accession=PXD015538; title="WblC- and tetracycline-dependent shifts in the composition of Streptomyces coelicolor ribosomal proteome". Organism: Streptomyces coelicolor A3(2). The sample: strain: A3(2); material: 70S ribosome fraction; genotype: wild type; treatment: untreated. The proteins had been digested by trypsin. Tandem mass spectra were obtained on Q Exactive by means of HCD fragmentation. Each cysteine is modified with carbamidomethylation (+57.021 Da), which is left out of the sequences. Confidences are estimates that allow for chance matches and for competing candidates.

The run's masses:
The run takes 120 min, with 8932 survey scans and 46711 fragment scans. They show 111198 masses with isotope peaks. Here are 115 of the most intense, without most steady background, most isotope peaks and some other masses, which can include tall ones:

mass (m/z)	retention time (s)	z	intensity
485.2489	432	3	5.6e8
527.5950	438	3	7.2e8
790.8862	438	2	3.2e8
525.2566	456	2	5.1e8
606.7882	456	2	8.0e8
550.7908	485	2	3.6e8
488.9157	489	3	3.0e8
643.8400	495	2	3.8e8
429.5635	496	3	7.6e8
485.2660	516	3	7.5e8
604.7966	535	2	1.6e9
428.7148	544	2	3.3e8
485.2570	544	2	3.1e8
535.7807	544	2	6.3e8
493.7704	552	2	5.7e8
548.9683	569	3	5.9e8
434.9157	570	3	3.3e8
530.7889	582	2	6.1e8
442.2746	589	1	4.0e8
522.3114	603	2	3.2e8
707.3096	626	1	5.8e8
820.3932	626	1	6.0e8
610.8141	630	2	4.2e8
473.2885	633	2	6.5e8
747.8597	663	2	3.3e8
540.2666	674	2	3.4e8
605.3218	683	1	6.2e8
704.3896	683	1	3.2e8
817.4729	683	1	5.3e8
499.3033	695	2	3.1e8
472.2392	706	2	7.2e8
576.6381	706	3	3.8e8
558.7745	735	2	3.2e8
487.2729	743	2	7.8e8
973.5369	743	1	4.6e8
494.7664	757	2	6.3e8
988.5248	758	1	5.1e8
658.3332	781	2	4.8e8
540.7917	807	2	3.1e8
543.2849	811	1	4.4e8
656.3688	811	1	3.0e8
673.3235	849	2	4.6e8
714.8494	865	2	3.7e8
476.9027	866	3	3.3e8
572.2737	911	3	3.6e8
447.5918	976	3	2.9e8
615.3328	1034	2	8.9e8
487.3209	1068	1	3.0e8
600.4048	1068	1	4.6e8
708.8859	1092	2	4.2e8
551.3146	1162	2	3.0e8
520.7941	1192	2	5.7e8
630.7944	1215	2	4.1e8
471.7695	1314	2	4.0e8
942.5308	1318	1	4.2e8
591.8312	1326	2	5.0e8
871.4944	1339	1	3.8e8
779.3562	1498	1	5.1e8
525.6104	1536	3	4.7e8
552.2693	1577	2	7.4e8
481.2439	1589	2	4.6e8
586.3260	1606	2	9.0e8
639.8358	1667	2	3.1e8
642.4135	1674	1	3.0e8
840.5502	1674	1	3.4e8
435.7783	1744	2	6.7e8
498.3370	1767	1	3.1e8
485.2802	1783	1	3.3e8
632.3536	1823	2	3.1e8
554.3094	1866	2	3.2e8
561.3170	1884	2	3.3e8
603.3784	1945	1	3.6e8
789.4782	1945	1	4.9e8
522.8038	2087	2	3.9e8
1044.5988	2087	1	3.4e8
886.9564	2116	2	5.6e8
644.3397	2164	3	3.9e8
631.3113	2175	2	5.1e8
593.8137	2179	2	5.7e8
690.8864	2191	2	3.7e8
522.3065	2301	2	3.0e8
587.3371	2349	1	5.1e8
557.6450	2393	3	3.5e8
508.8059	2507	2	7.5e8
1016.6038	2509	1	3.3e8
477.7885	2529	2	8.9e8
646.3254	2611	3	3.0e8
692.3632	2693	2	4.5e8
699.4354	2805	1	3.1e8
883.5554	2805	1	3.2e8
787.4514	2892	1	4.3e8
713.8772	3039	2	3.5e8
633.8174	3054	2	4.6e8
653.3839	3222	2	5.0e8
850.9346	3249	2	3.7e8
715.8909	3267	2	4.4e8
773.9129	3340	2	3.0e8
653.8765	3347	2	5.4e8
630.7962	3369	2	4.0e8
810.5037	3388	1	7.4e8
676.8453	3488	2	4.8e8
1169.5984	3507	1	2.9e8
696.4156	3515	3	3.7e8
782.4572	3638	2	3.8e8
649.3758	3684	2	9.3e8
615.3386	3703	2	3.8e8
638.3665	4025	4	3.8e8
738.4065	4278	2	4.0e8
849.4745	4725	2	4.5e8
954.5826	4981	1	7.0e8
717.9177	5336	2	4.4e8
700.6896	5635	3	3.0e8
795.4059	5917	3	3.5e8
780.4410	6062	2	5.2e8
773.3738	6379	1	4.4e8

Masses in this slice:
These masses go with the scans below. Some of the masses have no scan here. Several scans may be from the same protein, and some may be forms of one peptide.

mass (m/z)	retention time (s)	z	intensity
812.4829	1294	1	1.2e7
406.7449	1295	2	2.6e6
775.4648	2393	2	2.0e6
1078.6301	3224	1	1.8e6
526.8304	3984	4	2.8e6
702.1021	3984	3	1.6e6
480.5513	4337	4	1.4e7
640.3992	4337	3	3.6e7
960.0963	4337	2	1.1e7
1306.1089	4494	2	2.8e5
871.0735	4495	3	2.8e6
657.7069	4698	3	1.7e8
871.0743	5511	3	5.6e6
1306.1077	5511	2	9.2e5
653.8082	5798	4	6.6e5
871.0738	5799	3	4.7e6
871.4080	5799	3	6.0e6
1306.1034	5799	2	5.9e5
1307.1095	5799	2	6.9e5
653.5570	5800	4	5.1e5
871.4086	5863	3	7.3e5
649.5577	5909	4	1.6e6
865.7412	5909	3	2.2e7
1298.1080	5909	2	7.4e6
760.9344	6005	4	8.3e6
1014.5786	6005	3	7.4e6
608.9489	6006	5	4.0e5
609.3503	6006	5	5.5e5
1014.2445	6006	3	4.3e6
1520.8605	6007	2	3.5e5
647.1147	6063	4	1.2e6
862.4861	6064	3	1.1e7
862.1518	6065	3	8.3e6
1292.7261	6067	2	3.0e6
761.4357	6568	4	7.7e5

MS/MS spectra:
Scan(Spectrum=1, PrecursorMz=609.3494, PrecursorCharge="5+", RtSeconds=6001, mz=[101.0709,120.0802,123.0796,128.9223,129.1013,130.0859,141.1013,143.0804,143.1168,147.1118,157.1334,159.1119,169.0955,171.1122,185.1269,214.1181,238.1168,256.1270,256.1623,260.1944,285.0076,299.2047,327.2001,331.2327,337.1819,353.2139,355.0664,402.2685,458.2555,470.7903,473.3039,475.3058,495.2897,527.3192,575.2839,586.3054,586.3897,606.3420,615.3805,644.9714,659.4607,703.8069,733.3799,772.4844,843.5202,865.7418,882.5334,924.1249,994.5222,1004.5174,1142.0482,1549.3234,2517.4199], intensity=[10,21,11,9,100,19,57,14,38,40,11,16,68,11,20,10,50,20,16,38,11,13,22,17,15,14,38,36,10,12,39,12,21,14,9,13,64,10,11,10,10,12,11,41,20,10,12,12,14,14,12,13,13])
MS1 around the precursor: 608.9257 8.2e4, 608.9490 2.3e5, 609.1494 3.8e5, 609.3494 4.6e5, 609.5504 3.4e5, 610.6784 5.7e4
Ions assigned: y1 +K = 147.11, y2 +L = 260.19, y3 +A = 331.23, y4 +A = 402.27, y5 +A = 473.30, y6 +L = 586.39, y8 +SV = 772.48, y9 +A = 843.52, y10^2 +P = 470.79, b2 +VA = 171.11, b6 = 586.31, b7 +F = 733.38, b10 +VTA = 1004.52, b19^2 = 994.52, y1-18 = 129.10, y1-17 = 130.09, a2 = 143.12, internal AAA = 214.12, internal PAS-18 = 238.12, internal PAS = 256.13, internal LAA = 256.16, internal LAAA = 327.20, internal LDTK = 458.26, immonium Q = 101.07, immonium F = 120.08
Proposed peptide: VAGTKEFVTALQLDTKLDGIPASVLAAALK selected as M+2 (fairly confident)
Source protein: Polyribonucleotide nucleotidyltransferase (pnp, Q8CJQ6)

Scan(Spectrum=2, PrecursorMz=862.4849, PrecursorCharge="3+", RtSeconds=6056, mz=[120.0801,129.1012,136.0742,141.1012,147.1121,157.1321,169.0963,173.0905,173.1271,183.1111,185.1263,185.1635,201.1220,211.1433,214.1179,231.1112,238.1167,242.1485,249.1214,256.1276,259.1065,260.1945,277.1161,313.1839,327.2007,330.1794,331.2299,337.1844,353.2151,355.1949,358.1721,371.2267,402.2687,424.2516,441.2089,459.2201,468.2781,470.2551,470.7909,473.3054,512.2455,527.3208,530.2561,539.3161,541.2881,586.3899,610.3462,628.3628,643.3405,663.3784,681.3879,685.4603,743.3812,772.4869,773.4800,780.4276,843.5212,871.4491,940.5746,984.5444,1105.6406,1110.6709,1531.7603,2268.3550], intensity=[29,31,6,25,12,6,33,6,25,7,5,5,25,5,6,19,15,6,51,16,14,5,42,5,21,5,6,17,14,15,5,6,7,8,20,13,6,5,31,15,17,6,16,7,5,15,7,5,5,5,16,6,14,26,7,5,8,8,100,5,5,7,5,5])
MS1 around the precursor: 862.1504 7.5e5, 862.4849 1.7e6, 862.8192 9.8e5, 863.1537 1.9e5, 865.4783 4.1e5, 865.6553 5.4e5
Ions assigned: y1 +K = 147.11, y2 +L = 260.19, y3 +A = 331.23, y4 +A = 402.27, y5 +A = 473.31, y6 +L = 586.39, y7 +V = 685.46, y8 +S = 772.49, y9 +A = 843.52, y10 +P = 940.57, y10^2 = 470.79, y12 +GI = 1110.67, b2 +EF = 277.12, y1-18 = 129.10, b2-18 = 259.11, b3-18 = 358.17, b4-18 = 459.22, b5-18 = 530.26, b6-18 = 643.34, a2 = 249.12, internal PA-28 = 141.10, internal AL-28 = 157.13, internal PA = 169.10, internal TA = 173.09, internal VT-28 = 173.13, internal VT-18 = 183.11, internal AL = 185.13, internal VT = 201.12, internal IP = 211.14, internal AAA = 214.12, internal PAS-18 = 238.12, internal LQ = 242.15, internal PAS = 256.13, internal ALQ = 313.18, internal LAAA = 327.20, internal PASV = 355.19, internal ASVL = 371.23, internal PASVL = 468.28, internal LQLD = 470.26, internal PASVLA = 539.32, immonium F = 120.08
Proposed peptide: EFVTALQLDTKLDGIPASVLAAALK selected as M+1 (leaning) / EFVTALQ[Deamidated]LDTKLDGIPASVLAAALK (doubtful)
A deamidated peptide is hard to tell from a heavier isotope of the unmodified one.
Source protein: Polyribonucleotide nucleotidyltransferase (pnp, Q8CJQ6)

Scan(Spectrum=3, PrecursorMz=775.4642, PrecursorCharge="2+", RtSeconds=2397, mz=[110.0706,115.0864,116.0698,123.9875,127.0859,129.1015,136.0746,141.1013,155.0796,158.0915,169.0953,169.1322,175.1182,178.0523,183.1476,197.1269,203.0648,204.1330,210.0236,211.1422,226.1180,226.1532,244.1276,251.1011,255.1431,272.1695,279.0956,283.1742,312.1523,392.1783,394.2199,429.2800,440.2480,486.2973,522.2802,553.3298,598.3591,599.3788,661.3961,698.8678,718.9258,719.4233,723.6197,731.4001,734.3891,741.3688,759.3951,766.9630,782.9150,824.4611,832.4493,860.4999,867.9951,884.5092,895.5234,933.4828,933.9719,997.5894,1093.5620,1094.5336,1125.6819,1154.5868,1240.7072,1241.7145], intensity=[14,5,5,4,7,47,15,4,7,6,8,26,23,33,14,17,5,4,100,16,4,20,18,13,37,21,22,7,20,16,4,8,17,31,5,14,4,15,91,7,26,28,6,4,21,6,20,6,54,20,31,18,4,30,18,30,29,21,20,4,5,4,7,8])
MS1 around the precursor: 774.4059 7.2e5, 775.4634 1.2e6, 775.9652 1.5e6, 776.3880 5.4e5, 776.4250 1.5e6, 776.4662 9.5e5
Ions assigned: y2 +GK = 204.13, y4 +PK = 429.28, y5 +G = 486.30, y6 +I = 599.38, y9 +GEV = 884.51, y10 +I = 997.59, y11 +K = 1125.68, y12 +D = 1240.71, y14^2 +PV = 718.93, b2 +IP = 211.14, b5 +VDK = 553.33, y1-18 = 129.10, y13-18^2 = 661.40, a2 = 183.15, internal GPK = 283.17, internal PVD = 312.15, internal PVDK = 440.25, y14^2 isotope = 719.42, y12 isotope = 1241.71
Proposed peptide: IPVDKIGEVIGPKGK (confident)
Source protein: Polyribonucleotide nucleotidyltransferase (pnp, Q8CJQ6)

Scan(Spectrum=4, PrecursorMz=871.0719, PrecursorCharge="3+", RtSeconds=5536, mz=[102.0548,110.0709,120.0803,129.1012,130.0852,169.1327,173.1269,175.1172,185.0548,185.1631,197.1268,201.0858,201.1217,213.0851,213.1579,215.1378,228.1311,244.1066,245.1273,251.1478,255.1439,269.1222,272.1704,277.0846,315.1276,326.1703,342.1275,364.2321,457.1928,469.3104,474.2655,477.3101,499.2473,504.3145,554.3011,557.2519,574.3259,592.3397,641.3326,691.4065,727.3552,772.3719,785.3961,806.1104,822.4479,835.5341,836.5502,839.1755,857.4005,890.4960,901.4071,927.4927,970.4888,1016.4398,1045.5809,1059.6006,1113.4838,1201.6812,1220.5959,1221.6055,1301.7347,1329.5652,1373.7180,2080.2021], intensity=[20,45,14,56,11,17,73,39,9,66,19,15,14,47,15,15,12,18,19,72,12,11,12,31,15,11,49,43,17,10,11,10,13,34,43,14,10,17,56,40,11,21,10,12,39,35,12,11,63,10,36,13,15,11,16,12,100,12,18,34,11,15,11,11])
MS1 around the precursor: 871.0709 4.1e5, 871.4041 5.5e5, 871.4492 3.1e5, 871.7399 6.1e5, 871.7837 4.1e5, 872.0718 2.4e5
Ions assigned: y1 +R = 175.12, y2 +P = 272.17, y5 +PNA = 554.30, y6 +S = 641.33, y7 +M = 772.37, y8 +E = 901.41, y9 +D = 1016.44, y10 +P = 1113.48, y10^2 = 557.25, y12 +DT = 1329.57, b2 +LH = 251.15, b3 +I = 364.23, b4 +L = 477.31, b5 +D = 592.34, b6 +V = 691.41, b7 +M = 822.45, y2-17 = 255.14, b5-18 = 574.33, internal PDE = 342.13, immonium E = 102.05, immonium H = 110.07
Proposed peptide: LHILDVMM[Oxidation]EAIDTPDEMSPNAPR (confident)
Source protein: Polyribonucleotide nucleotidyltransferase (pnp, Q8CJQ6)

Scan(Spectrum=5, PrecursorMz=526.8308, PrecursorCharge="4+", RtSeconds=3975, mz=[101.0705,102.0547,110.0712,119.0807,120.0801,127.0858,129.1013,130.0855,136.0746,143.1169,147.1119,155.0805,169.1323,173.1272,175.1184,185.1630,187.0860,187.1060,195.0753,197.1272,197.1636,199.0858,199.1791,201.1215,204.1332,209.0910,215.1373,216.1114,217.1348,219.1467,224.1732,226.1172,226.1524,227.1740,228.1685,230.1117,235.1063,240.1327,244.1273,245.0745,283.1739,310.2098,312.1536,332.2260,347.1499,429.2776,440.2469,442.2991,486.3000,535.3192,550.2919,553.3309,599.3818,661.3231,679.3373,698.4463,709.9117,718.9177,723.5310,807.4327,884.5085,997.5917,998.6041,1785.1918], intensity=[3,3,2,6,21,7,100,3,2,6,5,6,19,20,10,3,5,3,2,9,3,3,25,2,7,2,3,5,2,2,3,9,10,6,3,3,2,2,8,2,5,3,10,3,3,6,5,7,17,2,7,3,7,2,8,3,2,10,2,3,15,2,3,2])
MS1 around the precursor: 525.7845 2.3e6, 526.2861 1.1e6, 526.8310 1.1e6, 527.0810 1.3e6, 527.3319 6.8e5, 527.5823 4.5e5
Compared with scan 3, this peptide measures about 554.38 Da heavier. Recurring here: that scan's y2, y4, y5, y6, y9, y10 and y14^2.
Ions assigned: y1 +K = 147.11, y2 +G = 204.13, y3 +K = 332.23, y4 +P = 429.28, y5 +G = 486.30, y6 +I = 599.38, y7 +V = 698.45, y9 +GE = 884.51, y10 +I = 997.59, y14^2 = 718.92, b2 +II = 227.17, y1-18 = 129.10, y1-17 = 130.09, y2-17 = 187.11, y14-18^2 = 709.91, b3-18 = 310.21, a2 = 199.18, internal GPK = 283.17, internal PVD = 312.15, internal PVDK = 440.25, internal ITVK = 442.30, internal PVDKI = 553.33, immonium E = 102.05
Proposed peptide: IITVKIPVDKIGEVIGPKGK (confident)
Source protein: Polyribonucleotide nucleotidyltransferase (pnp, Q8CJQ6)

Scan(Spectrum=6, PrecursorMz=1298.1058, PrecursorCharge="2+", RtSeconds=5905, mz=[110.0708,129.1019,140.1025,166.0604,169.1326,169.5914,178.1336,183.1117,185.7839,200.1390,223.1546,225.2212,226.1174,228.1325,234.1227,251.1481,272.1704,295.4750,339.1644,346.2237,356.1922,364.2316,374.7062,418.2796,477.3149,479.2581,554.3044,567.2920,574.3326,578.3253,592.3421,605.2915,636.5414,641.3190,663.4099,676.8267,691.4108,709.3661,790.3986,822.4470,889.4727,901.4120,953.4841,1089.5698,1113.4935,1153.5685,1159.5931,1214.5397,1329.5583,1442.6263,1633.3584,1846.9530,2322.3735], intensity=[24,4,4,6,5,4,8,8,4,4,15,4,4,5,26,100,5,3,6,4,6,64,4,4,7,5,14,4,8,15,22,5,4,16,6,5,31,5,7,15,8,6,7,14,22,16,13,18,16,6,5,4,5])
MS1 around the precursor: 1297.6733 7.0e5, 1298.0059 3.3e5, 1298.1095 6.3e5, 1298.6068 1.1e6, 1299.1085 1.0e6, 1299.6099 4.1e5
Against scan 4, the neutral mass is about 16.00 Da lighter. Recurring here: scan 4's b5, b6, b7, y2, y5, y8, y10 and y12.
Ions assigned: y2 +PR = 272.17, y5 +PNA = 554.30, y8 +EMS = 901.41, y10 +PD = 1113.49, y11 +T = 1214.54, y12 +D = 1329.56, b2 +LH = 251.15, b3 +I = 364.23, b4 +L = 477.31, b5 +D = 592.34, b6 +V = 691.41, b7 +M = 822.45, b8 +M = 953.48, b10 +EA = 1153.57, b14^2 = 790.40, b3-18 = 346.22, b5-18 = 574.33, a2 = 223.15, a6 = 663.41, internal HILD = 479.26, immonium H = 110.07
Proposed peptide: LHILDVMMEAIDTPDEMSPNAPR (confident)
Source protein: Polyribonucleotide nucleotidyltransferase (pnp, Q8CJQ6)

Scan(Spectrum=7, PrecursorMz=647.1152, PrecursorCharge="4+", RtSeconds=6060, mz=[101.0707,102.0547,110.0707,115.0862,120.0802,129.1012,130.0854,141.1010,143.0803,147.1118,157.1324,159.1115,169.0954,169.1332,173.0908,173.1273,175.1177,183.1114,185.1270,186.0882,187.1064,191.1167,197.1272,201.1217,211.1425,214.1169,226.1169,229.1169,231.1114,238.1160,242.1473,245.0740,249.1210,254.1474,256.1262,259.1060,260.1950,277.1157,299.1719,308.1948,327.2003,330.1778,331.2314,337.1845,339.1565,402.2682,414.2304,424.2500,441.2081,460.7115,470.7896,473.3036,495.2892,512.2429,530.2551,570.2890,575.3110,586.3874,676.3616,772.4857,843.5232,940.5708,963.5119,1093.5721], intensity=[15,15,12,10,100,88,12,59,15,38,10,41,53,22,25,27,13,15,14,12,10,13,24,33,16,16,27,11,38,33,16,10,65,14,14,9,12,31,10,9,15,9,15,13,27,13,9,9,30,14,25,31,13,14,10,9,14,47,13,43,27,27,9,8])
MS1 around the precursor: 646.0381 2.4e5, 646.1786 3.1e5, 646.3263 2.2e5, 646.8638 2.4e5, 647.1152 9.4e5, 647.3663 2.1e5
Ions assigned: y1 +K = 147.11, y2 +L = 260.20, y3 +A = 331.23, y4 +A = 402.27, y5 +A = 473.30, y6 +L = 586.39, y8 +SV = 772.49, y9 +A = 843.52, y10 +P = 940.57, y10^2 = 470.79, b2 +EF = 277.12, y1-18 = 129.10, y1-17 = 130.09, b2-18 = 259.11, b5-18 = 530.26, a1 = 102.05, a2 = 249.12, internal AAA = 214.12, internal PAS-18 = 238.12, internal PAS = 256.13, internal LAAA = 327.20, internal TALQ = 414.23, immonium Q = 101.07, immonium F = 120.08
Proposed peptide: EFVTALQLDTKLDGIPASVLAAALK selected as M+1 (leaning) / EFVTALQ[Deamidated]LDTKLDGIPASVLAAALK (doubtful)
A deamidated peptide is hard to tell from a heavier isotope of the unmodified one.
Source protein: Polyribonucleotide nucleotidyltransferase (pnp, Q8CJQ6)

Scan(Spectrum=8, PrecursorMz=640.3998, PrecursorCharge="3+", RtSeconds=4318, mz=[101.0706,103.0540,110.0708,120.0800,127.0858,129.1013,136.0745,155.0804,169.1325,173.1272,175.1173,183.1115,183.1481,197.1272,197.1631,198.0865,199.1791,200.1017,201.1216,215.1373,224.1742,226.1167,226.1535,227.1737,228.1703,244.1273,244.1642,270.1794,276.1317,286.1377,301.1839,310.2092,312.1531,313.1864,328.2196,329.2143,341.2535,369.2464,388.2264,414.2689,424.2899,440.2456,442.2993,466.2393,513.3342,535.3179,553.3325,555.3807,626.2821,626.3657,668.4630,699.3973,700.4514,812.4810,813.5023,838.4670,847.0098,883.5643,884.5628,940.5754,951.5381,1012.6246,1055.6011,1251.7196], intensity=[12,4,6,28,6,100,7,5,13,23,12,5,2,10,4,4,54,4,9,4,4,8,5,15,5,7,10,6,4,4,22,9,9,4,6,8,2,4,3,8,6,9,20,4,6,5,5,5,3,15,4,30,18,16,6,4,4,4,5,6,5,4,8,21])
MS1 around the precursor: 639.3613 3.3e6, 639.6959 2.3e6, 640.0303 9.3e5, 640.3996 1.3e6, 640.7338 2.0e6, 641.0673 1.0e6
Compared with scan 5, this peptide measures about 185.12 Da lighter. Shared peaks include that scan's b2. Moved by the same mass: scan 5's y4 to 244.16 (y2 here), y5 to 301.18 (y3 here), y6 to 414.27 (y4 here), y7 to 513.33 (y5 here), y9 to 699.40 (y7 here).
Ions assigned: y2 +PK = 244.16, y3 +G = 301.18, y4 +I = 414.27, y5 +V = 513.33, y7 +GE = 699.40, y8 +I = 812.48, y9 +K = 940.58, y10 +D = 1055.60, y12 +PV = 1251.72, y12^2 = 626.37, y16^2 = 847.01, b2 +II = 227.17, b3 +T = 328.22, b5 +VK = 555.38, b6 +I = 668.46, y1-18 = 129.10, y2-18 = 226.15, b3-18 = 310.21, b8-17^2 = 424.29, a2 = 199.18, internal VIG = 270.18, internal GEV = 286.14, internal PVD = 312.15, internal TVK = 329.21, internal VKI = 341.25, internal PVDK = 440.25, internal ITVK = 442.30, internal PVDKI = 553.33
Proposed peptide: IITVKIPVDKIGEVIGPK (confident)
Source protein: Polyribonucleotide nucleotidyltransferase (pnp, Q8CJQ6)

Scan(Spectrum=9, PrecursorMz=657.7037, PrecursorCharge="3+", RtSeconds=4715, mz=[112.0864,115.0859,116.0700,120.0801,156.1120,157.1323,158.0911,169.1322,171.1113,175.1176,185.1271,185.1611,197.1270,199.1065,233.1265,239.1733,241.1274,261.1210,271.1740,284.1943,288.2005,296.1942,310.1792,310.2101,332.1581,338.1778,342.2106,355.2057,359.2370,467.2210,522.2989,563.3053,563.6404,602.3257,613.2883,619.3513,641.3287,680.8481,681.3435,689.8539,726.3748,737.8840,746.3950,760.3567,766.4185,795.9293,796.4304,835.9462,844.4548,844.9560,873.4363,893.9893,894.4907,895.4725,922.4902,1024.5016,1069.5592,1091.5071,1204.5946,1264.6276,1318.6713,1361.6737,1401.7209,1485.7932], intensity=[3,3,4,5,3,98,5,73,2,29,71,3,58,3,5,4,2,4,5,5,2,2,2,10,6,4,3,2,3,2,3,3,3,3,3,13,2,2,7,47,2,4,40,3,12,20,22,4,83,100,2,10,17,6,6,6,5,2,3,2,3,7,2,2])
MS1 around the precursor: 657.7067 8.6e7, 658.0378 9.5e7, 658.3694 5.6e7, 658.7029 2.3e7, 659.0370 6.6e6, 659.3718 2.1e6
Ions assigned: y1 +R = 175.12, y2 +I = 288.20, y3 +A = 359.24, y4 +Y = 522.30, y5 +P = 619.35, y5^2 = 310.18, y6 +F = 766.42, y8 +EE = 1024.50, y10^2 +TR = 641.33, y11^2 +P = 689.85, y12^2 +L = 746.40, y13^2 +V = 795.93, y14^2 +P = 844.45, y14^3 = 563.31, y15^2 +V = 893.99, b2 +AI = 185.13, b3 +V = 284.19, y1-17 = 158.09, y2-17 = 271.17, y3-17 = 342.21, y5-17 = 602.33, y10-17 = 1264.63, y11-17 = 1361.67, y11-18^2 = 680.85, y11-17^2 = 681.34, y12-17^2 = 737.88, y14-17^2 = 835.95, a2 = 157.13, internal VP-28 = 169.13, internal PT-28 = 171.11, internal VP = 197.13, internal PT = 199.11, internal PY-28 = 233.13, internal PY = 261.12, internal VPV = 296.19, internal IVP = 310.21, internal PYA = 332.16, internal PTR = 355.21, internal PTREE = 613.29, internal PTREEF = 760.36, immonium R-17 = 112.09, immonium F = 120.08, y14^3 isotope = 563.64, y13^2 isotope = 796.43, y14^2 isotope = 844.96, y15^2 isotope = 894.49
Proposed peptide: AIVPVLPTREEFPYAIR (confident)
Source protein: Polyribonucleotide nucleotidyltransferase (pnp, Q8CJQ6)

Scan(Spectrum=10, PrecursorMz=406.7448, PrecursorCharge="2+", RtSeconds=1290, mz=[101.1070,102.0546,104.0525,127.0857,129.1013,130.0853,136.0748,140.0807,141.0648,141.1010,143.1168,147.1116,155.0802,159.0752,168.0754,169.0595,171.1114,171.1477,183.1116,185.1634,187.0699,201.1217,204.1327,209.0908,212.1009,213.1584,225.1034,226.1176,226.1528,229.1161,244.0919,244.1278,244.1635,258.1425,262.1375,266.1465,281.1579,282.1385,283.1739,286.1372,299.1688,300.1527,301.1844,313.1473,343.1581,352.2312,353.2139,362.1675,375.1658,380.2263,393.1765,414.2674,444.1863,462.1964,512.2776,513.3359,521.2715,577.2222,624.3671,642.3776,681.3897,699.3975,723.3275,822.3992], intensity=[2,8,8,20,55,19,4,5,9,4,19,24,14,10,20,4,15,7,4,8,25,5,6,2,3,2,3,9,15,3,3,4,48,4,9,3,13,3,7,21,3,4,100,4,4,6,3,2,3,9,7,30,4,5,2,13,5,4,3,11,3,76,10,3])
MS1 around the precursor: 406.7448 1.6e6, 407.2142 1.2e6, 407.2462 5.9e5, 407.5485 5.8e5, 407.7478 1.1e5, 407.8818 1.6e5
Against scan 8, the neutral mass is about 1106.70 Da lighter. The peaks in common include that scan's y2, y3, y4, y5 and y7.
Ions assigned: y1 +K = 147.11, y2 +P = 244.16, y3 +G = 301.18, y4 +I = 414.27, y5 +V = 513.34, y6 +E = 642.38, y7 +G = 699.40, b2 +IG = 171.11, b3 +E = 300.15, y1-18 = 129.10, y1-17 = 130.09, y2-18 = 226.15, y3-18 = 283.17, y6-18 = 624.37, y7-18 = 681.39, a2 = 143.12, internal GP-28 = 127.09, internal GP = 155.08, internal GE-28 = 159.08, internal GE-18 = 169.06, internal VI-28 = 185.16, internal GE = 187.07, internal EV-28 = 201.12, internal VI = 213.16, internal EV = 229.12, internal GEV = 286.14, immonium K = 101.11, immonium E = 102.05
Proposed peptide: IGEVIGPK (confident)
Source protein: Polyribonucleotide nucleotidyltransferase (pnp, Q8CJQ6)
Looks chimeric with: QGLVVSDKMDK/3 at m/z 407.21, with y2 = 262.14, b3 = 299.17, y3 = 393.18, y4 = 521.27, y6 = 723.33, y7 = 822.40

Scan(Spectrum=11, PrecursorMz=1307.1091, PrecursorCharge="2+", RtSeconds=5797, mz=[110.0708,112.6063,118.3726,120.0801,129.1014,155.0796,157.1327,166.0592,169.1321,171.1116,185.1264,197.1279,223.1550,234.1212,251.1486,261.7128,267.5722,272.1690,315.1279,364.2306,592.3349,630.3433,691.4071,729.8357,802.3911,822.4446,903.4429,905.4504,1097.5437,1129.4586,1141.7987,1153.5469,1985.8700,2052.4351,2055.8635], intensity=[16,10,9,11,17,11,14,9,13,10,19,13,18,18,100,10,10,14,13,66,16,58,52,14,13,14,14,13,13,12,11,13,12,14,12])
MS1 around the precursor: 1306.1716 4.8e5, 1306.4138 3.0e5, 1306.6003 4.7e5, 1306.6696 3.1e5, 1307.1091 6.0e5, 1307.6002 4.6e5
Ions assigned: y2 +PR = 272.17, b2 +LH = 251.15, b3 +I = 364.23, b5 +LD = 592.33, b6 +V = 691.41, b7 +M = 822.44, a2 = 223.16, internal AI-28 = 157.13, internal AI = 185.13, immonium H = 110.07
Proposed peptide: LHILDVMMEAIDTPDEM[Oxidation]SPNAPR selected as M+2 (leaning) / LHILDVMM[Oxidation]EAIDTPDEMSPNAPR selected as M+2 (doubtful)
The peaks do not settle the modification site.
Source protein: Polyribonucleotide nucleotidyltransferase (pnp, Q8CJQ6)

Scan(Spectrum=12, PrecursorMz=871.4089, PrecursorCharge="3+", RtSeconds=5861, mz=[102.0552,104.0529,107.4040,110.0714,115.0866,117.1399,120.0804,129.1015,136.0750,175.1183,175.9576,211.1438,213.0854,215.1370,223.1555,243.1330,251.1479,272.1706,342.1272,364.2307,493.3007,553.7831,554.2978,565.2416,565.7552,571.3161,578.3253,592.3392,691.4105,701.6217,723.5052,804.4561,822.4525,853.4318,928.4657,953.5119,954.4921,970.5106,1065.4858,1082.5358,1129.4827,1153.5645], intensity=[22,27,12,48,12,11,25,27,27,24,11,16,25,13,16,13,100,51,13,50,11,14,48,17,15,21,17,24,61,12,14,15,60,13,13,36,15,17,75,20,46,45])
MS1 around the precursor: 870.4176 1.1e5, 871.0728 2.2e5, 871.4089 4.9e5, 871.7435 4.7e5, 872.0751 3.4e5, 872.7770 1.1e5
Ions assigned: y1 +R = 175.12, y2 +P = 272.17, y5 +PNA = 554.30, y10 = 1129.48, y10^2 = 565.24, b2 +LH = 251.15, b3 +I = 364.23, b5 +LD = 592.34, b6 +V = 691.41, b7 +M = 822.45, b9 +ME = 1082.54, b10 +A = 1153.56, y10-64 = 1065.49, b7-18 = 804.46, a2 = 223.16, internal PD = 213.09, internal PDE = 342.13, immonium E = 102.06, immonium M = 104.05, immonium H = 110.07
Proposed peptide: LHILDVMMEAIDTPDEM[Oxidation]SPNAPR selected as M+1 (confident)
Source protein: Polyribonucleotide nucleotidyltransferase (pnp, Q8CJQ6)

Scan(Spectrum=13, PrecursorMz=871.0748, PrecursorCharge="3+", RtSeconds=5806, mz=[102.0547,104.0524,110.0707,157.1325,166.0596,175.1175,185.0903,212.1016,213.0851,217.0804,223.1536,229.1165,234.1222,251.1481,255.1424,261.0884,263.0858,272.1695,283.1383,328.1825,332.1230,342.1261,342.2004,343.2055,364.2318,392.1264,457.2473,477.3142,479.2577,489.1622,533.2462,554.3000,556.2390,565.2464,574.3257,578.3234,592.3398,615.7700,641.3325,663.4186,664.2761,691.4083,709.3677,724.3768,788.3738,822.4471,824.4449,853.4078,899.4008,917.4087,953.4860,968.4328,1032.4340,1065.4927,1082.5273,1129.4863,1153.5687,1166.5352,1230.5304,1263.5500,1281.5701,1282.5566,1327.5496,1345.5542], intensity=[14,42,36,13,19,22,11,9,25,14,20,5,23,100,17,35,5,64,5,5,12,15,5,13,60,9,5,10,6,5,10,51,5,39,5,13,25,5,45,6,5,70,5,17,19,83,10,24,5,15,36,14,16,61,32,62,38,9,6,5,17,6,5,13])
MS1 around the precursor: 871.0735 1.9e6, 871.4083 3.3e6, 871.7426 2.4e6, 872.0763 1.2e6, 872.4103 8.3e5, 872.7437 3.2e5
Same precursor as scan 4, but 4 min later. A modification may sit on another residue here, which would move the fragments between the two sites. Recurring here: that scan's b4, b5, b6, b7, y1, y2, y5 and y6.
Ions assigned: y1 +R = 175.12, y2 +P = 272.17, y3 +A = 343.21, y4 +N = 457.25, y5 +P = 554.30, y6 +S = 641.33, y8 +EM[Oxidation] = 917.41, y9 +D = 1032.43, y10 +P = 1129.49, y10^2 = 565.25, y11 +T = 1230.53, y11^2 = 615.77, y12 +D = 1345.55, b2 +LH = 251.15, b3 +I = 364.23, b4 +L = 477.31, b5 +D = 592.34, b6 +V = 691.41, b7 +M = 822.45, b8 +M = 953.49, b9 +E = 1082.53, b10 +A = 1153.57, y2-17 = 255.14, y8-64 = 853.41, y8-18 = 899.40, y9-64 = 968.43, y10-64 = 1065.49, y10-64^2 = 533.25, y10-18^2 = 556.24, y11-64 = 1166.54, y12-18 = 1327.55, y12-18^2 = 664.28, b5-18 = 574.33, a2 = 223.15, internal SP = 185.09, internal PN = 212.10, internal PD = 213.09, internal DT = 217.08, internal LD = 229.12, internal ME = 261.09, internal MM = 263.09, internal PNA = 283.14, internal LDV = 328.18, internal MEA = 332.12, internal PDE = 342.13, internal ILD = 342.20, internal MME = 392.13, internal HILD = 479.26, internal PDEM[Oxidation] = 489.16, immonium E = 102.05, immonium M = 104.05, immonium H = 110.07
Proposed peptide: LHILDVMMEAIDTPDEM[Oxidation]SPNAPR (confident)
Source protein: Polyribonucleotide nucleotidyltransferase (pnp, Q8CJQ6)

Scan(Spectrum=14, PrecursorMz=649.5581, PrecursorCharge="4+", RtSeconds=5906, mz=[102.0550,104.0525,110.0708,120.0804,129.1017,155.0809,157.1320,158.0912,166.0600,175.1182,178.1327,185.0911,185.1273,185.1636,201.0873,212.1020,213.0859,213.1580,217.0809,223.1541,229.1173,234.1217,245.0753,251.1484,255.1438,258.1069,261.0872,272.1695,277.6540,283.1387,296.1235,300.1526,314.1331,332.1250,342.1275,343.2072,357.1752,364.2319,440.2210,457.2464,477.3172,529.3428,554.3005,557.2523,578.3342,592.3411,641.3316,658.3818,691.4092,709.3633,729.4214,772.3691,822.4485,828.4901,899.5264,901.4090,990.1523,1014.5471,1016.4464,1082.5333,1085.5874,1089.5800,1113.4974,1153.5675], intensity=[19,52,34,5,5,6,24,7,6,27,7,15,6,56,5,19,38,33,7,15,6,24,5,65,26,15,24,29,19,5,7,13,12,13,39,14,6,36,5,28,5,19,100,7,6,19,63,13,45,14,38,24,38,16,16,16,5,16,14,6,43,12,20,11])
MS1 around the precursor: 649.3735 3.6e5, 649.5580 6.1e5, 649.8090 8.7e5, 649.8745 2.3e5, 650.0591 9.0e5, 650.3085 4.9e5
The same neutral mass as scan 6, at another charge and at about the same time. The peaks in common include that scan's b5, b6, b7, b10, y2, y5, y8 and y10.
Ions assigned: y1 +R = 175.12, y2 +P = 272.17, y3 +A = 343.21, y4 +N = 457.25, y5 +P = 554.30, y5^2 = 277.65, y6 +S = 641.33, y7 +M = 772.37, y8 +E = 901.41, y9 +D = 1016.45, y10 +P = 1113.50, y10^2 = 557.25, b2 +LH = 251.15, b3 +I = 364.23, b4 +L = 477.32, b5 +D = 592.34, b6 +V = 691.41, b7 +M = 822.45, b9 +ME = 1082.53, b10 +A = 1153.57, y1-17 = 158.09, y2-17 = 255.14, y4-17 = 440.22, a2 = 223.15, internal AI-28 = 157.13, internal SP = 185.09, internal AI = 185.13, internal EA = 201.09, internal PN = 212.10, internal PD = 213.09, internal DT = 217.08, internal LD = 229.12, internal DE = 245.08, internal ME = 261.09, internal PNA = 283.14, internal DTP-18 = 296.12, internal AID = 300.15, internal DTP = 314.13, internal MEA = 332.13, internal PDE = 342.13, immonium E = 102.06, immonium M = 104.05, immonium H = 110.07
Proposed peptide: LHILDVMMEAIDTPDEMSPNAPR (confident)
Source protein: Polyribonucleotide nucleotidyltransferase (pnp, Q8CJQ6)
Looks chimeric with: VIADAVAEGLIAR/2 at m/z 649.37, with b2 = 213.16, y5 = 529.34, y6 = 658.38, y7 = 729.42, y8 = 828.49, y9 = 899.53, y10 = 1014.55, y11 = 1085.59

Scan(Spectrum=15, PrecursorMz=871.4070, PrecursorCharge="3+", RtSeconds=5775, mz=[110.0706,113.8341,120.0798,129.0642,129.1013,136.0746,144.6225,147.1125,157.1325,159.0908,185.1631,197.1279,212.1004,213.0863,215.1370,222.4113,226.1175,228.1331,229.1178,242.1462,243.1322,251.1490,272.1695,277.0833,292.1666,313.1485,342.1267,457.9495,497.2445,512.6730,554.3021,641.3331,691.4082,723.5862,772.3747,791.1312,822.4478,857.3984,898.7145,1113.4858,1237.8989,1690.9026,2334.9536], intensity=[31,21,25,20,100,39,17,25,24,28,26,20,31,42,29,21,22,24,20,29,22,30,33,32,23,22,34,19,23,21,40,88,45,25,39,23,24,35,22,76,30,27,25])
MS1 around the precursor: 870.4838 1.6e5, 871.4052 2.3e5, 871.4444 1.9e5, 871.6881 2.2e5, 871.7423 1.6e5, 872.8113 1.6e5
Ions assigned: y2 +PR = 272.17, y5 +PNA = 554.30, y6 +S = 641.33, y7 +M = 772.37, y10 +PDE = 1113.49, b2 +LH = 251.15, b6 = 691.41, b7 +M = 822.45, internal PDE = 342.13, immonium H = 110.07
Proposed peptide: LHILDVMM[Oxidation]EAIDTPDEMSPNAPR selected as M+1 (fairly confident)
Source protein: Polyribonucleotide nucleotidyltransferase (pnp, Q8CJQ6)

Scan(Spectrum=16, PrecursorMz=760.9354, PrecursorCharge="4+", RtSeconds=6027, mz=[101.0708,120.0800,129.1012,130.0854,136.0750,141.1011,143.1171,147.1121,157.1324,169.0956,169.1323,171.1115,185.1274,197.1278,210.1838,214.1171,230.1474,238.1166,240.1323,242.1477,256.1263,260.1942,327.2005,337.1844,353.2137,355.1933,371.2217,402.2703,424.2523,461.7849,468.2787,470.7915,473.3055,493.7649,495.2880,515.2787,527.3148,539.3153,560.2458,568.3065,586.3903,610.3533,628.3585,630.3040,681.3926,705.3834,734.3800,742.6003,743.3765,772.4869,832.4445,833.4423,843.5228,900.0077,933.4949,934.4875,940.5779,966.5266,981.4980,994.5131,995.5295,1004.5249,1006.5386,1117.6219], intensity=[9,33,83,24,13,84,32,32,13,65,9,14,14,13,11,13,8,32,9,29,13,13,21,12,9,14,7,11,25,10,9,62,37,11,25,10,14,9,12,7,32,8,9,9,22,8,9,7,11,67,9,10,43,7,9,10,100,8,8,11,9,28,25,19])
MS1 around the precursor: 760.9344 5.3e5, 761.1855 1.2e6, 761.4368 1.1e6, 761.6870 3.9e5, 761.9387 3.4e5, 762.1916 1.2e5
Ions assigned: y1 +K = 147.11, y2 +L = 260.19, y4 +AA = 402.27, y5 +A = 473.31, y6 +L = 586.39, y8 +SV = 772.49, y9 +A = 843.52, y10 +P = 940.58, y10^2 = 470.79, b2 +VA = 171.11, b8 = 832.44, b9 +T = 933.49, b10 +A = 1004.52, b11 +L = 1117.62, b16^3 = 568.31, y1-18 = 129.10, y1-17 = 130.09, y10-18^2 = 461.78, b10-18^2 = 493.76, b17-17^2 = 900.01, a2 = 143.12, internal PA-28 = 141.10, internal AL-28 = 157.13, internal PA = 169.10, internal AL = 185.13, internal AAA = 214.12, internal TK = 230.15, internal PAS-18 = 238.12, internal LQ = 242.15, internal PAS = 256.13, internal LAAA = 327.20, internal PASV = 355.19, internal PASVL = 468.28, internal PASVLA = 539.32, immonium Q = 101.07, immonium F = 120.08
Proposed peptide: VAGTKEFVTALQLDTKLDGIPASVLAAALK (fairly confident)
Source protein: Polyribonucleotide nucleotidyltransferase (pnp, Q8CJQ6)

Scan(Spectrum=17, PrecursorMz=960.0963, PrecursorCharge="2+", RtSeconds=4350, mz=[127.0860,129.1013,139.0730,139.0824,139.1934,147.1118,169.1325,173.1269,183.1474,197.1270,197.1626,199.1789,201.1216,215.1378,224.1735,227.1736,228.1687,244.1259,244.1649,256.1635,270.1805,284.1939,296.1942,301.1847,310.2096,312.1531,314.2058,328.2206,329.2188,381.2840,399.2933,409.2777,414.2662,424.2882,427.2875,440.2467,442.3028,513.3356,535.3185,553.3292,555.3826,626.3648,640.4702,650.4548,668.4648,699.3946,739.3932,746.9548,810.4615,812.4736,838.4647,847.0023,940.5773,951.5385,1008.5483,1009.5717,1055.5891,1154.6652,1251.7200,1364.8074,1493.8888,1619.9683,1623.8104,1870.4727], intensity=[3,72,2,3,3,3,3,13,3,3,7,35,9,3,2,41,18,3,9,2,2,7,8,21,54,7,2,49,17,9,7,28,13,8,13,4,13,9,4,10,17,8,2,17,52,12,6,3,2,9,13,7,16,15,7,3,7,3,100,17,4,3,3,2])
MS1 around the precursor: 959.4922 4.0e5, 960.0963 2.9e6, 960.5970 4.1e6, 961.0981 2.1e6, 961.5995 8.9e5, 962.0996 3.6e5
The same neutral mass as scan 8, at another charge. The peaks in common include that scan's y5, y7, y8, y9, y10, y12, y12^2 and y16^2.
Ions assigned: y1 +K = 147.11, y2 +P = 244.16, y3 +G = 301.18, y4 +I = 414.27, y5 +V = 513.34, y7 +GE = 699.39, y8 +I = 812.47, y9 +K = 940.58, y10 +D = 1055.59, y11 +V = 1154.67, y12 +P = 1251.72, y12^2 = 626.36, y13 +I = 1364.81, y14^2 +K = 746.95, y16^2 +TV = 847.00, b2 +II = 227.17, b3 +T = 328.22, b4 +V = 427.29, b5 +K = 555.38, b6 +I = 668.46, y1-18 = 129.10, b3-18 = 310.21, b4-18 = 409.28, b6-18 = 650.45, a2 = 199.18, a4 = 399.29, a6 = 640.47, internal PV-28 = 169.13, internal TV-28 = 173.13, internal PV = 197.13, internal TV = 201.12, internal IT = 215.14, internal VK = 228.17, internal DK = 244.13, internal VIG = 270.18, internal ITV-18 = 296.19, internal PVD = 312.15, internal ITV = 314.21, internal PVDK = 440.25, internal PVDKI = 553.33
Proposed peptide: IITVKIPVDKIGEVIGPK (confident)
Source protein: Polyribonucleotide nucleotidyltransferase (pnp, Q8CJQ6)

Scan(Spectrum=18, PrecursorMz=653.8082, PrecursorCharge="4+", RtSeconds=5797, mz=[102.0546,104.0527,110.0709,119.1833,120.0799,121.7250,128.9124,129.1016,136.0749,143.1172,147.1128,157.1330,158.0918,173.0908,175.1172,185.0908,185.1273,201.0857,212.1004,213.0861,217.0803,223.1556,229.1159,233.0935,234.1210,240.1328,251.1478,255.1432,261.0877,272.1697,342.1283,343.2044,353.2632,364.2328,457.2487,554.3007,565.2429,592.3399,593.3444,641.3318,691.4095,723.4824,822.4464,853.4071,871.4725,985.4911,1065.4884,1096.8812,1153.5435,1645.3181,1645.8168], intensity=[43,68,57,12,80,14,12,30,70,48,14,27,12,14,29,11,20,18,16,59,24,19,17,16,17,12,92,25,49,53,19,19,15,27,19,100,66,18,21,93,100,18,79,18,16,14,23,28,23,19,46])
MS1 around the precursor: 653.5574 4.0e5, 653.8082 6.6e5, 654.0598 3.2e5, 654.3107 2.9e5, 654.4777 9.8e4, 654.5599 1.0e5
Ions assigned: y1 +R = 175.12, y2 +P = 272.17, y3 +A = 343.20, y4 +N = 457.25, y5 +P = 554.30, y6 +S = 641.33, y10^2 = 565.24, b2 +LH = 251.15, b3 +I = 364.23, b5 +LD = 592.34, b6 +V = 691.41, b7 +M = 822.45, y1-17 = 158.09, y2-17 = 255.14, y8-64 = 853.41, y10-64 = 1065.49, a2 = 223.16, internal AI-28 = 157.13, internal EA-28 = 173.09, internal SP = 185.09, internal AI = 185.13, internal EA = 201.09, internal PN = 212.10, internal PD = 213.09, internal DT = 217.08, internal LD = 229.12, internal ME-28 = 233.09, internal ME = 261.09, internal PDE = 342.13, immonium E = 102.05, immonium M = 104.05, immonium H = 110.07, b5 isotope = 593.34
Proposed peptide: LHILDVMMEAIDTPDEM[Oxidation]SPNAPR selected as M+1 (fairly confident)
Source protein: Polyribonucleotide nucleotidyltransferase (pnp, Q8CJQ6)

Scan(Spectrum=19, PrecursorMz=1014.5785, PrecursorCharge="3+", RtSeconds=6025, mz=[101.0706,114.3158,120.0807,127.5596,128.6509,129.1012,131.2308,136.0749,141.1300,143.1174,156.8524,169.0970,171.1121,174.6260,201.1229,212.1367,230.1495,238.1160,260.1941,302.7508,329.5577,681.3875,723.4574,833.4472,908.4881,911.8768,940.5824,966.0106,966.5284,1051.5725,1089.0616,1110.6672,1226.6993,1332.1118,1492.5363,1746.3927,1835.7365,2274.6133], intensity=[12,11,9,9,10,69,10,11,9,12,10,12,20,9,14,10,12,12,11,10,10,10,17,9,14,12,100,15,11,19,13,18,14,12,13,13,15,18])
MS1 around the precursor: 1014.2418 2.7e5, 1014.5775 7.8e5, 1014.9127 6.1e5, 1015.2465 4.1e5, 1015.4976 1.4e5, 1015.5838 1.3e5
Ions assigned: y2 +LK = 260.19, y10 = 940.58, y12 +GI = 1110.67, b2 +VA = 171.11, b17^2 = 908.49, b18^2 +D = 966.01, y1-18 = 129.10, a2 = 143.12, immonium Q = 101.07, immonium F = 120.08
Proposed peptide: VAGTKEFVTALQLDTKLDGIPASVLAAALK selected as M+1 (tentative)
Source protein: Polyribonucleotide nucleotidyltransferase (pnp, Q8CJQ6), if the peptide is right

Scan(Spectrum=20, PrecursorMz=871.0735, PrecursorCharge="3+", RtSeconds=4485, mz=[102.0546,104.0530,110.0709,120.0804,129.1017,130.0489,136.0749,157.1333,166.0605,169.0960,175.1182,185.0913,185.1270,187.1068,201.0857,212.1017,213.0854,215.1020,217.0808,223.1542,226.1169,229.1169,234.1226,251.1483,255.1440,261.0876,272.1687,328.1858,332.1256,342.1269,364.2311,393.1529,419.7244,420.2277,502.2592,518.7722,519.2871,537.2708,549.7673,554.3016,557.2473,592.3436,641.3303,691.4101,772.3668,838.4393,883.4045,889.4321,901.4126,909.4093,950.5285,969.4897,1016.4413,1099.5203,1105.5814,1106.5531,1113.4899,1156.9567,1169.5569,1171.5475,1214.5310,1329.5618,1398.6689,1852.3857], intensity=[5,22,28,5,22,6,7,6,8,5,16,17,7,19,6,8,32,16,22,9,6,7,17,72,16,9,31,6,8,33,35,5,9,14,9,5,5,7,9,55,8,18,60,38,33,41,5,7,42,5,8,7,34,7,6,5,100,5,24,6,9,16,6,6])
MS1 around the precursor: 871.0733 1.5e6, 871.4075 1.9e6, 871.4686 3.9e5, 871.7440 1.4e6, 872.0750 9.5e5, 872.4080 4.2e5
The same precursor as scan 13, but 22 min earlier. A modification may sit on another residue here, which would move the fragments between the two sites. Shared peaks include that scan's b2, b3, b5, b6, y1, y2, y5 and y6.
Ions assigned: y1 +R = 175.12, y2 +P = 272.17, y5 +PNA = 554.30, y6 +S = 641.33, y7 +M = 772.37, y8 +E = 901.41, y9 +D = 1016.44, y10 +P = 1113.49, y10^2 = 557.25, y11 +T = 1214.53, y12 +D = 1329.56, b2 +LH = 251.15, b3 +I = 364.23, b5 +LD = 592.34, b6 +V = 691.41, b7 +M[Oxidation] = 838.44, b7^2 = 419.72, b8 +M = 969.49, b9^2 +E = 549.77, b10 +A = 1169.56, y2-17 = 255.14, y5-17 = 537.27, y8-18 = 883.40, a2 = 223.15, internal AI-28 = 157.13, internal AP = 169.10, internal SP = 185.09, internal AI = 185.13, internal DV-28 = 187.11, internal EA = 201.09, internal PN = 212.10, internal PD = 213.09, internal DV = 215.10, internal DT = 217.08, internal LD = 229.12, internal ME = 261.09, internal LDV = 328.19, internal MEA = 332.13, internal PDE = 342.13, immonium E = 102.05, immonium M = 104.05, immonium H = 110.07
Proposed peptide: LHILDVM[Oxidation]MEAIDTPDEMSPNAPR (confident)
Source protein: Polyribonucleotide nucleotidyltransferase (pnp, Q8CJQ6)

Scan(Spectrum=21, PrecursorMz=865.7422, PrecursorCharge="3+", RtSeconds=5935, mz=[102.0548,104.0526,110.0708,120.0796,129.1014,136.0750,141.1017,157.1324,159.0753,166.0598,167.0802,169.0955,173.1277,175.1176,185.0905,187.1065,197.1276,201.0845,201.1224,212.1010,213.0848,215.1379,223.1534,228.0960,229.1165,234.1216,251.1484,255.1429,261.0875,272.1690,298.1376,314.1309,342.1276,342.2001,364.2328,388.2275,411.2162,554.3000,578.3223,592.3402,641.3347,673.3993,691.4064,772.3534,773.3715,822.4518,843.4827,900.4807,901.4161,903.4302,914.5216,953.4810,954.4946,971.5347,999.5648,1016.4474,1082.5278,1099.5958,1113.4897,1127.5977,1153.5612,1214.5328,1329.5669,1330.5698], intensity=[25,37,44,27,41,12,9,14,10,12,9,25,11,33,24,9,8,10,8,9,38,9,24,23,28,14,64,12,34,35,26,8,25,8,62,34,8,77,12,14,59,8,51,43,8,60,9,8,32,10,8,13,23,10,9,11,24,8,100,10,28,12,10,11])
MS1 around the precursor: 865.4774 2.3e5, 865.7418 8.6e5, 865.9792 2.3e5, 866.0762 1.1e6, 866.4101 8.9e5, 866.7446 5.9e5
Same neutral mass as scan 14, at another charge and at about the same time. Recurring here: that scan's b10, y1, y2, y5, y6, y8, y9 and y10.
Ions assigned: y1 +R = 175.12, y2 +P = 272.17, y5 +PNA = 554.30, y6 +S = 641.33, y8 +EM = 901.42, y9 +D = 1016.45, y10 +P = 1113.49, y11 +T = 1214.53, y12 +D = 1329.57, b2 +LH = 251.15, b3 +I = 364.23, b5 +LD = 592.34, b6 +V = 691.41, b7 +M = 822.45, b8 +M = 953.48, b9 +E = 1082.53, b10 +A = 1153.56, y2-17 = 255.14, b6-18 = 673.40, b16-18^2 = 903.43, a2 = 223.15, internal AP-28 = 141.10, internal SP-18 = 167.08, internal AP = 169.10, internal SP = 185.09, internal EA = 201.08, internal LD-28 = 201.12, internal PN = 212.10, internal PD = 213.08, internal LD = 229.12, internal ME = 261.09, internal DTP = 314.13, internal PDE = 342.13, internal ILD = 342.20, immonium E = 102.05, immonium M = 104.05, immonium H = 110.07, y12 isotope = 1330.57
Proposed peptide: LHILDVMMEAIDTPDEMSPNAPR (confident)
Source protein: Polyribonucleotide nucleotidyltransferase (pnp, Q8CJQ6)

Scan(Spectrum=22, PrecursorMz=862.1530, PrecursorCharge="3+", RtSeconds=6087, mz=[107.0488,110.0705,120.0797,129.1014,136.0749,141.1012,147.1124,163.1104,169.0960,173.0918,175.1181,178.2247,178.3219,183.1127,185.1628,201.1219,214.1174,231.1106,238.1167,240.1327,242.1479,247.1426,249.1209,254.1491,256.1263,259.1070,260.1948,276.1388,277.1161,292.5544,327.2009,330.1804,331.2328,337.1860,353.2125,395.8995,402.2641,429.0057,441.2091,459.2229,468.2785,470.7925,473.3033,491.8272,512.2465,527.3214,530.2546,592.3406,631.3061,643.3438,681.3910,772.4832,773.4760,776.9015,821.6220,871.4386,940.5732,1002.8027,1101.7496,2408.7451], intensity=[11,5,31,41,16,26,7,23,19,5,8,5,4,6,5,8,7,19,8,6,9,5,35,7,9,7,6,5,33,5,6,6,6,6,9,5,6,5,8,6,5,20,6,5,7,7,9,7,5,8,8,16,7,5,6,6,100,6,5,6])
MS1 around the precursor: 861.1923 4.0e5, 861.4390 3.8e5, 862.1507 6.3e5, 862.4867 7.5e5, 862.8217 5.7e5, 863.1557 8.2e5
Against scan 16, the neutral mass is about 456.28 Da lighter. Shared peaks include that scan's y1, y2, y4, y5, y8, y10 and y10^2.
Ions assigned: y1 +K = 147.11, y2 +L = 260.19, y3 +A = 331.23, y4 +A = 402.26, y5 +A = 473.30, y8 +SVL = 772.48, y10 +PA = 940.57, y10^2 = 470.79, b2 +EF = 277.12, y1-18 = 129.10, b2-18 = 259.11, b4-18 = 459.22, b5-18 = 530.25, b6-18 = 643.34, a2 = 249.12, internal PA-28 = 141.10, internal PA = 169.10, internal TA = 173.09, internal VT-18 = 183.11, internal VT = 201.12, internal AAA = 214.12, internal PAS-18 = 238.12, internal LQ = 242.15, internal FV = 247.14, internal PAS = 256.13, internal LAAA = 327.20, internal PASVL = 468.28, immonium F = 120.08
Proposed peptide: EFVTALQLDTKLDGIPASVLAAALK (fairly confident)
Source protein: Polyribonucleotide nucleotidyltransferase (pnp, Q8CJQ6)

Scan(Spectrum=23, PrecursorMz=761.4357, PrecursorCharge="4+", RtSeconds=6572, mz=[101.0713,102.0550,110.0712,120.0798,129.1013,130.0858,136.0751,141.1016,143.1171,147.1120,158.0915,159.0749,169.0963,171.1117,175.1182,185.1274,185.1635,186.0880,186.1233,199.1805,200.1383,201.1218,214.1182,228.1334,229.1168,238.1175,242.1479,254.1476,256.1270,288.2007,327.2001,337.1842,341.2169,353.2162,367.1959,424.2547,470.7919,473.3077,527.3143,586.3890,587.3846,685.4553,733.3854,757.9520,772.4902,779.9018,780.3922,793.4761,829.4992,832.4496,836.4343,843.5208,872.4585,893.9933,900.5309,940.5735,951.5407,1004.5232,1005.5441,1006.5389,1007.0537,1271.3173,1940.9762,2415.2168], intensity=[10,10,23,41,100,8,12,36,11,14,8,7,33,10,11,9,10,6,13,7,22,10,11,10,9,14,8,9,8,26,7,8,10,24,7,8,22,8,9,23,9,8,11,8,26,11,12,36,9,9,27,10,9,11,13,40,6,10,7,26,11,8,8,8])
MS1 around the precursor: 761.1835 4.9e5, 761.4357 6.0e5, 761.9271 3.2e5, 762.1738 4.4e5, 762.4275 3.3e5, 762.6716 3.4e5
Ions assigned: y1 +K = 147.11, y5 = 473.31, y6 +L = 586.39, y7 +V = 685.46, y8 +S = 772.49, y9 +A = 843.52, y10 +P = 940.57, y10^2 = 470.79, b2 +VA = 171.11, b3 +G = 228.13, b7 = 733.39, b7^2 = 367.20, b8 +V = 832.45, b10 +TA = 1004.52, y1-18 = 129.10, y1-17 = 130.09, a2 = 143.12, a3 = 200.14, internal AAA = 214.12, internal PAS-18 = 238.12, internal PAS = 256.13, internal LAAA = 327.20, immonium Q = 101.07, immonium E = 102.06, immonium F = 120.08
Proposed peptide: VAGTKEFVTALQLDTKLDGIPASVLAAALK selected as M+2 (fairly confident)
Source protein: Polyribonucleotide nucleotidyltransferase (pnp, Q8CJQ6)

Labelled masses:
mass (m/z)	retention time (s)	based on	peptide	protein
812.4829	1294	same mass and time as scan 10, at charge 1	IGEVIGPK	pnp
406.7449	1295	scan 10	IGEVIGPK	pnp
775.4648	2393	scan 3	IPVDKIGEVIGPKGK	pnp
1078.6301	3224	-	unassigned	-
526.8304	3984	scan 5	IITVKIPVDKIGEVIGPKGK	pnp
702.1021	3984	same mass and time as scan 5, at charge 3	IITVKIPVDKIGEVIGPKGK	pnp
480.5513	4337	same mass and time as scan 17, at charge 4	IITVKIPVDKIGEVIGPK	pnp
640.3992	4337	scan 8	IITVKIPVDKIGEVIGPK	pnp
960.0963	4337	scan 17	IITVKIPVDKIGEVIGPK	pnp
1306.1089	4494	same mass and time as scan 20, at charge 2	LHILDVM[Oxidation]MEAIDTPDEMSPNAPR	pnp
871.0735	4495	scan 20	LHILDVM[Oxidation]MEAIDTPDEMSPNAPR	pnp
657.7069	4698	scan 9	AIVPVLPTREEFPYAIR	pnp
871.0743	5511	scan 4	LHILDVMM[Oxidation]EAIDTPDEMSPNAPR	pnp
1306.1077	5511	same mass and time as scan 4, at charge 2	LHILDVMM[Oxidation]EAIDTPDEMSPNAPR	pnp
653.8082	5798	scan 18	LHILDVMMEAIDTPDEM[Oxidation]SPNAPR selected as M+1	pnp
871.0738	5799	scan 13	LHILDVMMEAIDTPDEM[Oxidation]SPNAPR	pnp
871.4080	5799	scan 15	LHILDVMM[Oxidation]EAIDTPDEMSPNAPR selected as M+1	pnp
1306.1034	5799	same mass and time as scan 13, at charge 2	LHILDVMMEAIDTPDEM[Oxidation]SPNAPR	pnp
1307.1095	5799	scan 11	LHILDVMMEAIDTPDEM[Oxidation]SPNAPR selected as M+2 (site uncertain)	pnp
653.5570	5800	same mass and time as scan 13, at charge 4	LHILDVMMEAIDTPDEM[Oxidation]SPNAPR	pnp
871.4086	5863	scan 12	LHILDVMMEAIDTPDEM[Oxidation]SPNAPR selected as M+1	pnp
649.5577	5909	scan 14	LHILDVMMEAIDTPDEMSPNAPR	pnp
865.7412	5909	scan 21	LHILDVMMEAIDTPDEMSPNAPR	pnp
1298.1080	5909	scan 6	LHILDVMMEAIDTPDEMSPNAPR	pnp
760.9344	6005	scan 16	VAGTKEFVTALQLDTKLDGIPASVLAAALK	pnp
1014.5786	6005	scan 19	VAGTKEFVTALQLDTKLDGIPASVLAAALK selected as M+1 (uncertain)	pnp, if the peptide is right
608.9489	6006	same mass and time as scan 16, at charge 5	VAGTKEFVTALQLDTKLDGIPASVLAAALK	pnp
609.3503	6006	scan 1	VAGTKEFVTALQLDTKLDGIPASVLAAALK selected as M+2	pnp
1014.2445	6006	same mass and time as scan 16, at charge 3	VAGTKEFVTALQLDTKLDGIPASVLAAALK	pnp
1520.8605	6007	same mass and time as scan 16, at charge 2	VAGTKEFVTALQLDTKLDGIPASVLAAALK	pnp
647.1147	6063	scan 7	EFVTALQLDTKLDGIPASVLAAALK selected as M+1 (uncertain)	pnp
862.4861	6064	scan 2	EFVTALQLDTKLDGIPASVLAAALK selected as M+1 (uncertain)	pnp
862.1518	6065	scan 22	EFVTALQLDTKLDGIPASVLAAALK	pnp
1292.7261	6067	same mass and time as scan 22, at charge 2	EFVTALQLDTKLDGIPASVLAAALK	pnp
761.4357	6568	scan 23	VAGTKEFVTALQLDTKLDGIPASVLAAALK selected as M+2	pnp

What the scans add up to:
- Scans 1, 2, 3, 4, 5, 6, 7, 8, 9, 10, 11, 12, 13, 14, 15, 16, 17, 18, 20, 21, 22 and 23: 8 peptides of Polyribonucleotide nucleotidyltransferase (pnp, Q8CJQ6). These scans cover residues 434-450, 523-552 and 559-601 of its 739 residues. Scan 19 may belong here too.